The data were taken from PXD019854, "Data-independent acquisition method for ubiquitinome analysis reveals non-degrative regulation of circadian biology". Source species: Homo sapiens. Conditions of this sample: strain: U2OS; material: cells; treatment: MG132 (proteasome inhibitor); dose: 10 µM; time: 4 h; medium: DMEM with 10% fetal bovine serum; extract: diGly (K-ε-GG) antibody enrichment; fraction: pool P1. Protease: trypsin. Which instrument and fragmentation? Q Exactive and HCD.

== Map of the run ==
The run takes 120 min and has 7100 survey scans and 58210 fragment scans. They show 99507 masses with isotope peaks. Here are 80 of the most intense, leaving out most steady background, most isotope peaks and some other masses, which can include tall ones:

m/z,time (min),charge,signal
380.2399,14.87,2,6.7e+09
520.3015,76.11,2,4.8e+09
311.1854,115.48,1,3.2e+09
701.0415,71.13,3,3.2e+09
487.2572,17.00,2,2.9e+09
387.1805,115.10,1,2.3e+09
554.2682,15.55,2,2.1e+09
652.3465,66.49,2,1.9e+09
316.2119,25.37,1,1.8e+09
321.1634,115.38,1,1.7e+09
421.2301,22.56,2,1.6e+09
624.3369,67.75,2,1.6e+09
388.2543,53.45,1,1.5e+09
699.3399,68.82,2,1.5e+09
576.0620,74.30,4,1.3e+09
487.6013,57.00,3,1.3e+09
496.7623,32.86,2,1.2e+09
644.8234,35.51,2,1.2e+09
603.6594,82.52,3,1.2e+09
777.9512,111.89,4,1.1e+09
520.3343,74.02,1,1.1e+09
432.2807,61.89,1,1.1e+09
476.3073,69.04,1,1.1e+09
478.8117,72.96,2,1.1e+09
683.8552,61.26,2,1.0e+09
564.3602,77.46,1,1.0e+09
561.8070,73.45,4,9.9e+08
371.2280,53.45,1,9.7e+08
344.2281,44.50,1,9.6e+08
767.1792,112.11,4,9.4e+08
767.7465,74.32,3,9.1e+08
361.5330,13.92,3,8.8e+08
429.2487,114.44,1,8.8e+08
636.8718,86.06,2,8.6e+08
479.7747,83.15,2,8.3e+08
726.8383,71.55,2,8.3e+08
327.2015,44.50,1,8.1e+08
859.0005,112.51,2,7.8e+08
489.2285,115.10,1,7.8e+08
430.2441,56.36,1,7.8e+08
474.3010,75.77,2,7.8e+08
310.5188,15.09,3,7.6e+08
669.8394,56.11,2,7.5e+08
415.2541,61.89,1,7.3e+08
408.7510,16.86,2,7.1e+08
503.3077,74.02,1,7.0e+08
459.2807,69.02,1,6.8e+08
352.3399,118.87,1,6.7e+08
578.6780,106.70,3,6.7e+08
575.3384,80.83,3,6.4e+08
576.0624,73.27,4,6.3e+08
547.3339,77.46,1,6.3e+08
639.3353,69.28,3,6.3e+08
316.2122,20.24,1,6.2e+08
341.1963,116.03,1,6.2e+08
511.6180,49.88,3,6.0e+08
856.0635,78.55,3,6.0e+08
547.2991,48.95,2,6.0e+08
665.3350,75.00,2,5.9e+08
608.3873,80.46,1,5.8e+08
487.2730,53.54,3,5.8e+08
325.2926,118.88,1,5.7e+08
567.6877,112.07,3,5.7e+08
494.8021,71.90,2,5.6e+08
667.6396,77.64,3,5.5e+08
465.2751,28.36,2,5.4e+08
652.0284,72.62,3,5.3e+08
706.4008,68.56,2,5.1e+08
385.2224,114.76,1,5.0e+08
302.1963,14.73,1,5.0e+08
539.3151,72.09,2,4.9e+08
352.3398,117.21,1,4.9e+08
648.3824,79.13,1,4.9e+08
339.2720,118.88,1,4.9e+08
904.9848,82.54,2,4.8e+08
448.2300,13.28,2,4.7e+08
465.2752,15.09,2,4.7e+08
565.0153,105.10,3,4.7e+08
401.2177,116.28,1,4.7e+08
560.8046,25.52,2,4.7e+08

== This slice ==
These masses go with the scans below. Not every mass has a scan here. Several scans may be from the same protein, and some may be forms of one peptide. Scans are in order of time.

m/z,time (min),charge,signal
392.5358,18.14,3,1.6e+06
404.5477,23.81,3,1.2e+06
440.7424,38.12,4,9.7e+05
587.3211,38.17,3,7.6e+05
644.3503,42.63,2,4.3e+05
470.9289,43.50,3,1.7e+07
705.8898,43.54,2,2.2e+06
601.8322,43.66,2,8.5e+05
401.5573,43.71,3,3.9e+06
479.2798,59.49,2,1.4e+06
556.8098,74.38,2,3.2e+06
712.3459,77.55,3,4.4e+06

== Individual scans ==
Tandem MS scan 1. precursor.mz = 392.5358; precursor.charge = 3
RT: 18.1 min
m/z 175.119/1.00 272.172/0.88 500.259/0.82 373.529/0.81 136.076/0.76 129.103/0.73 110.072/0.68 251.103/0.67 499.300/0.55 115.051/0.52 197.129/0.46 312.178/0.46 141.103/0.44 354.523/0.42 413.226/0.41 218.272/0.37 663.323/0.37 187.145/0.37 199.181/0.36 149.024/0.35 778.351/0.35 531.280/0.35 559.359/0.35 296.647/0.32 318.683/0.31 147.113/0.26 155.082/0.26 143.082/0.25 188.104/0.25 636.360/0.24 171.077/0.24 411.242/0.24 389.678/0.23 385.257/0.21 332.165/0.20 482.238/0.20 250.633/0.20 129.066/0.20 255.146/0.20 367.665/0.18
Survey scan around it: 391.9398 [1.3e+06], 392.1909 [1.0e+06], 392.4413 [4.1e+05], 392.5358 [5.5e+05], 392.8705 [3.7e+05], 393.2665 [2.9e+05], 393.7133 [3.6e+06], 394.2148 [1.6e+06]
Interpreted peaks: 175.119 y1, 272.172 y2, 110.072 immonium H, 499.300 y4, 318.683 y5++, 155.082 a2, 636.360 y5, 385.257 y3, 255.146 y2-NH3
Candidate: (-17.03)-QADK(+114.04)HNIPR (0.99)
Source protein: Ribosome-releasing factor 2, mitochondrial (GFM2, Q969S9)

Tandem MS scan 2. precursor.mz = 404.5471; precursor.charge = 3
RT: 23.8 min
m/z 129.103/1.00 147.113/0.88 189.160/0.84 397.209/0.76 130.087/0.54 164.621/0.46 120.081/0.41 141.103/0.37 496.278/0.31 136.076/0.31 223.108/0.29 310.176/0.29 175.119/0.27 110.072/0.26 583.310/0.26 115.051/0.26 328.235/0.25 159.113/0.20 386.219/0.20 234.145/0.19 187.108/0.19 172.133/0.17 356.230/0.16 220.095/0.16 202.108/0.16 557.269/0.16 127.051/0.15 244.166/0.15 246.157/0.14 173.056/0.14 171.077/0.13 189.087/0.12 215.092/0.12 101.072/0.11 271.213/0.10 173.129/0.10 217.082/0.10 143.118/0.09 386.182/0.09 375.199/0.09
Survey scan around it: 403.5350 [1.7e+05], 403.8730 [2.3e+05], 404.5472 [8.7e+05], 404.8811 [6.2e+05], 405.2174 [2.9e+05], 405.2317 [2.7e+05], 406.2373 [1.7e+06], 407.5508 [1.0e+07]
Interpreted peaks: 129.103 y1-H2O, 147.113 y1, 397.209 y3, 130.087 y1-NH3, 496.278 y4, 136.076 immonium Y, 310.176 y2, 583.310 y5, 328.235 a2, 356.230 b2
Candidate: K(+114.04)IGDTSVSYK (0.99)
Source protein: Lamin-B1 (LMNB1, P20700)

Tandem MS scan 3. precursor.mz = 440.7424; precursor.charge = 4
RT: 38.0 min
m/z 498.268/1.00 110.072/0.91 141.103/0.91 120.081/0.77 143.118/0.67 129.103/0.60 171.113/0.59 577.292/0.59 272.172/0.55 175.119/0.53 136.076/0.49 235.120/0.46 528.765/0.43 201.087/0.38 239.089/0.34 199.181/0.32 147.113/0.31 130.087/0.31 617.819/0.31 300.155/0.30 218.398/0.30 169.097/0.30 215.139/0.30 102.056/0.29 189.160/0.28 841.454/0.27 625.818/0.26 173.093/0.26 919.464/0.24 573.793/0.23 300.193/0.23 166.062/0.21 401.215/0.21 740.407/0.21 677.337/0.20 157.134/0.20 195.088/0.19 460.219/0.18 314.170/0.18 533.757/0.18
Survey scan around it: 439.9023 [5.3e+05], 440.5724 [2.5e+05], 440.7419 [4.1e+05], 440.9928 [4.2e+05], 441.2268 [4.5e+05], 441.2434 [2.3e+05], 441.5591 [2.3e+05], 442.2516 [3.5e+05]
Interpreted peaks: 498.268 y4, 110.072 immonium H, 143.118 a2, 171.113 b2, 175.119 y1, 617.819 y10++, 300.155 b3, 102.056 immonium E, 841.454 y6, 573.793 y9-NH3++, 401.215 y3, 740.407 y5, 314.170 internal-AEL
Candidate: VAELLAQGHTK(+114.04)PPER (0.99)
Source protein: F-box/WD repeat-containing protein 5 (FBXW5, Q969U6)

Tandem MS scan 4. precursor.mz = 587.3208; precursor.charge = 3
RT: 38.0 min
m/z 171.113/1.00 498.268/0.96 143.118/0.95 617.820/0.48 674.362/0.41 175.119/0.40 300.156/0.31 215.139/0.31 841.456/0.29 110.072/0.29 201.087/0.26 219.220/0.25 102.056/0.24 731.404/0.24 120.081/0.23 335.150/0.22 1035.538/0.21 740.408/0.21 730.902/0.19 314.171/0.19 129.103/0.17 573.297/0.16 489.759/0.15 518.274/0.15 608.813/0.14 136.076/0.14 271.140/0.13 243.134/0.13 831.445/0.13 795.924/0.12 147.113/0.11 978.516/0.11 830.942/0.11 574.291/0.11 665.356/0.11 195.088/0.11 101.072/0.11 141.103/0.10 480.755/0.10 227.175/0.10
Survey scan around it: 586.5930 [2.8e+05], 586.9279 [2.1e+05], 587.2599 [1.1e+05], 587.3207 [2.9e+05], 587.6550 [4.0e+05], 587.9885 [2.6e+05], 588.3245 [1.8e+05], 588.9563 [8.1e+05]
The same neutral mass as scan 3, in a different charge state and at about the same time. The peaks in common include scan 3's b2, b3, y1, y4, y5, y6 and y10++.
Interpreted peaks: 171.113 b2, 498.268 y4, 143.118 a2, 617.820 y10++, 674.362 y11++, 175.119 y1, 300.156 b3, 215.139 internal-EL-CO, 841.456 y6, 110.072 immonium H, 201.087 internal-AE, 102.056 immonium E, 731.404 y12++ isotope, 1035.538 y8, 740.408 y5, 730.902 y12++, 314.171 internal-AEL, 573.297 y9-H2O++, 489.759 y7++, 518.274 y8++, 608.813 y10-H2O++, 243.134 internal-EL, 831.445 y14++ isotope, 978.516 y7, 830.942 y14++, 665.356 y11-H2O++, 195.088 internal-GH, 101.072 immonium Q, 480.755 y7-H2O++, 227.175 internal-LL
Candidate: VAELLAQGHTK(+114.04)PPER (0.99)
Source protein: F-box/WD repeat-containing protein 5 (FBXW5, Q969U6)

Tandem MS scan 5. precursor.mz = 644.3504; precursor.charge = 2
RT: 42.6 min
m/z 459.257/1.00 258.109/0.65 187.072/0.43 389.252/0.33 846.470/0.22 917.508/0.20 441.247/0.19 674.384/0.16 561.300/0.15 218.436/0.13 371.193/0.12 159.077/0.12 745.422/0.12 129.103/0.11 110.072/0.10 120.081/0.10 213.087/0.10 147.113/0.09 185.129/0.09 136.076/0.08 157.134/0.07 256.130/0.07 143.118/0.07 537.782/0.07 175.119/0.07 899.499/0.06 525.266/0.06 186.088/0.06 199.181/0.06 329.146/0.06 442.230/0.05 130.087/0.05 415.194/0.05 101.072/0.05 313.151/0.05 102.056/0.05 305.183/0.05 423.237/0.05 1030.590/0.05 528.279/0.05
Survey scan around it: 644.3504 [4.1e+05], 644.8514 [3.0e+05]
Interpreted peaks: 459.257 y8++, 258.109 b3, 187.072 b2, 389.252 y2, 846.470 y7, 917.508 y8, 674.384 y5, 561.300 y4, 371.193 b4, 159.077 a2, 745.422 y6, 129.103 y1-H2O, 147.113 y1, 185.129 internal-AL, 157.134 internal-AL-CO, 899.499 y8-H2O, 525.266 b6-H2O, 442.230 b5, 130.087 y1-NH3, 415.194 internal-GDK(+114.04), 1030.590 y9, 528.279 internal-LGDK(+114.04)
Candidate: DAALATALGDK(+114.04)K (0.99)
Source protein: Lamin-B1 (LMNB1, P20700)

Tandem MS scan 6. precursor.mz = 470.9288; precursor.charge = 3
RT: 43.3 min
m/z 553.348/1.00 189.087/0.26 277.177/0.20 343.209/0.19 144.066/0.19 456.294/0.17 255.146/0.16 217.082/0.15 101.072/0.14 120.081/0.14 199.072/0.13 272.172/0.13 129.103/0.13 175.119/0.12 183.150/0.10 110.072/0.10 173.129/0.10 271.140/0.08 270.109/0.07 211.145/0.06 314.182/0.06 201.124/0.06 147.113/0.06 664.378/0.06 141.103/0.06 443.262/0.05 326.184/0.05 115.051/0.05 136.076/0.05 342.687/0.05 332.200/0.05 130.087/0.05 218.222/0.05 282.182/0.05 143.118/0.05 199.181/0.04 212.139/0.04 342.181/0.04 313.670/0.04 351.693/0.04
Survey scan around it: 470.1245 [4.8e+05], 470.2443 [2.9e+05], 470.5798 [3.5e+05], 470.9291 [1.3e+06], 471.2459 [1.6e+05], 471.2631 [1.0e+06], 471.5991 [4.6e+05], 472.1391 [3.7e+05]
Interpreted peaks: 553.348 y5, 189.087 a2, 277.177 y5++, 343.209 y3, 456.294 y4, 255.146 y2-NH3, 217.082 b2, 101.072 immonium Q, 199.072 b2-H2O, 272.172 y2, 175.119 y1, 183.150 internal-PL-CO, 173.129 internal-SL-CO, 270.109 b3-H2O, 211.145 internal-PL, 314.182 internal-AK(+114.04), 201.124 internal-SL, 664.378 y6-NH3, 443.262 internal-K(+114.04)SL, 326.184 y3-NH3, 282.182 internal-PLA
Candidate: DTAK(+114.04)SLQPLAPR (0.99)
Source protein: Major vault protein (MVP, Q14764)

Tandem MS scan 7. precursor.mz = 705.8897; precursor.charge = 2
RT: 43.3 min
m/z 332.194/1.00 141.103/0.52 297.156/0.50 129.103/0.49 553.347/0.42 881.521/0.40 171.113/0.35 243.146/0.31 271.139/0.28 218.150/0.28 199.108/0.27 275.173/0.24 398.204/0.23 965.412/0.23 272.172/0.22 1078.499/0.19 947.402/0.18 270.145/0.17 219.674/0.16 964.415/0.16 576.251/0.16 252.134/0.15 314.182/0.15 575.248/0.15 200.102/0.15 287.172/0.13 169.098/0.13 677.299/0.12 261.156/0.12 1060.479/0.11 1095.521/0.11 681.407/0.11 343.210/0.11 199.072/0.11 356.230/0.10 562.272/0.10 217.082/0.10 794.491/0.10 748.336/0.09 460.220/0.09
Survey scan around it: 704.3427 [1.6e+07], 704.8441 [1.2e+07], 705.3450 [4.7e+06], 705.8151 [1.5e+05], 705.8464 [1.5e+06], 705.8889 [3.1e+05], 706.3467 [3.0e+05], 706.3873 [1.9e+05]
Same neutral mass as scan 6, in a different charge state and at about the same time. Shared peaks include scan 6's b2, y2, y3 and y5.
Interpreted peaks: 553.347 y5, 881.521 y8, 272.172 y2, 681.407 y6, 343.210 y3, 199.072 b2-H2O, 217.082 b2, 794.491 y7
Candidate: DTAK(+114.04)SLQPLAPR (0.99)
Source protein: Major vault protein (MVP, Q14764)

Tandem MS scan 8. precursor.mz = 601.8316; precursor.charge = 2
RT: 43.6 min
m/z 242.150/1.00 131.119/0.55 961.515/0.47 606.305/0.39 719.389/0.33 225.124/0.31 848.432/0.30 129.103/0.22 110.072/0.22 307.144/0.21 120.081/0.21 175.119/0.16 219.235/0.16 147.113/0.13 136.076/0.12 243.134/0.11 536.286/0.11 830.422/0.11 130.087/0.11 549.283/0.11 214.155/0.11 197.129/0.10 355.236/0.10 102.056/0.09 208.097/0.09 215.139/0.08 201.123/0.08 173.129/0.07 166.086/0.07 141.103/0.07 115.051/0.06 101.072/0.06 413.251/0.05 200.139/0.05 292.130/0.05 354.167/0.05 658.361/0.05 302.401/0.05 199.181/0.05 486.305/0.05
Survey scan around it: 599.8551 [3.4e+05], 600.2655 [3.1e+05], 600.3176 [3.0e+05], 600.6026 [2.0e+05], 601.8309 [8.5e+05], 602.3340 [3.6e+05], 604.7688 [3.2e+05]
Interpreted peaks: 242.150 b2, 961.515 y7, 606.305 y4, 719.389 y5, 225.124 b2-NH3, 848.432 y6, 129.103 y1-H2O, 307.144 y2, 147.113 y1, 243.134 internal-IE, 536.286 y8-H2O++, 830.422 y6-H2O, 130.087 y1-NH3, 549.283 y3, 214.155 a2, 355.236 b3, 102.056 immonium E, 215.139 internal-IE-CO, 101.072 immonium Q, 413.251 internal-LGK(+114.04)
Candidate: LQIELGK(+114.04)C(+57.02)K (0.99)
Source protein: Lamin-B1 (LMNB1, P20700)

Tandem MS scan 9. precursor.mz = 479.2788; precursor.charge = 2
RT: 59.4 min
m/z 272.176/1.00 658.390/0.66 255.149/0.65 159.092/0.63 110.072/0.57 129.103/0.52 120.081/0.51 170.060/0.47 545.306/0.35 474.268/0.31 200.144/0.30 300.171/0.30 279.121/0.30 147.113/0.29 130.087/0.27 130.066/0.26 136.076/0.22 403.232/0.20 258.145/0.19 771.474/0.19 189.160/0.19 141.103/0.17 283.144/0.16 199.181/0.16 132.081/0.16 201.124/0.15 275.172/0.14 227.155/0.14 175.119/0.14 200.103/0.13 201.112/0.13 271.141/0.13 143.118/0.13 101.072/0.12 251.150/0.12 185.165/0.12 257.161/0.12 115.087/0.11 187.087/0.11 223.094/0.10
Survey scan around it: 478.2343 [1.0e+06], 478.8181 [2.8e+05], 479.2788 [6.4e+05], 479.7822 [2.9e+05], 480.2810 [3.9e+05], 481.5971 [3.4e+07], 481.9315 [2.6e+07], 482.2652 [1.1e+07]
Interpreted peaks: 272.176 a2, 658.390 y7, 159.092 immonium W, 129.103 y1-H2O, 545.306 y6, 474.268 y5, 300.171 b2, 147.113 y1, 130.087 y1-NH3, 403.232 y4, 258.145 y2-NH3, 771.474 y8, 275.172 y2, 200.103 internal-AQ, 271.141 internal-AAGA, 101.072 immonium Q, 257.161 y2-H2O
Candidate: WLLAAGAQK (0.99)
Source protein: Tripeptidyl-peptidase 1 (TPP1, O14773)

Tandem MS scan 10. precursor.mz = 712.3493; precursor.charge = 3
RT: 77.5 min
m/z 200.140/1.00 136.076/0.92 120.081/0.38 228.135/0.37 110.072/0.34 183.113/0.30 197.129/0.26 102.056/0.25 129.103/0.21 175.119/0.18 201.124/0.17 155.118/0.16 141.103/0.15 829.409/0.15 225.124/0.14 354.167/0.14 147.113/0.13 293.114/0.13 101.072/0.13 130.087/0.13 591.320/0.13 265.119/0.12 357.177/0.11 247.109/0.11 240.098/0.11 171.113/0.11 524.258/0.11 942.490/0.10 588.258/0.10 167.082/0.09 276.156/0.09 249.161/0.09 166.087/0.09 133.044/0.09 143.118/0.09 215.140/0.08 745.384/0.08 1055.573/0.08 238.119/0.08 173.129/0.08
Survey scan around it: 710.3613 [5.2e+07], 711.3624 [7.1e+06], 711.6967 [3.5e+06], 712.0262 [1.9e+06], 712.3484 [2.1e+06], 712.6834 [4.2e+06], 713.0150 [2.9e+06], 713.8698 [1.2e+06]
Interpreted peaks: 200.140 a2, 120.081 immonium F, 228.135 b2, 110.072 immonium H, 102.056 immonium E, 129.103 y1-H2O, 829.409 y7, 147.113 y1, 130.087 y1-NH3, 357.177 b3, 942.490 y8, 276.156 y2, 1055.573 y9
Candidate: NIEVM(+15.99)NSFELLSHTVEEK (0.90)

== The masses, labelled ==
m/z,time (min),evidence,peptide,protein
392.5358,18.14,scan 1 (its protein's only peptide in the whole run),(-17.03)-QADK(+114.04)HNIPR,GFM2 (rests on one peptide)
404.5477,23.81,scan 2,K(+114.04)IGDTSVSYK,LMNB1
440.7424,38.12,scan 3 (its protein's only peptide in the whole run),VAELLAQGHTK(+114.04)PPER,FBXW5 (rests on one peptide)
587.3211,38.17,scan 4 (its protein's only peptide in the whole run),VAELLAQGHTK(+114.04)PPER,FBXW5 (rests on one peptide)
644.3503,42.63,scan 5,DAALATALGDK(+114.04)K,LMNB1
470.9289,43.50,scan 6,DTAK(+114.04)SLQPLAPR,MVP
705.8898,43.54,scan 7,DTAK(+114.04)SLQPLAPR,MVP
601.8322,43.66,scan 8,LQIELGK(+114.04)C(+57.02)K,LMNB1
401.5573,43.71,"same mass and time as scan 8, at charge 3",LQIELGK(+114.04)C(+57.02)K,LMNB1
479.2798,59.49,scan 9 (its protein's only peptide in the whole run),WLLAAGAQK,TPP1 (rests on one peptide)
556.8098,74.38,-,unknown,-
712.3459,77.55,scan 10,NIEVM(+15.99)NSFELLSHTVEEK,-

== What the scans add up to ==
- Scans 2, 5 and 8: 3 peptides of Lamin-B1 (LMNB1, P20700). These scans cover residues 103-111, 146-157 and 474-483 of its 586 residues.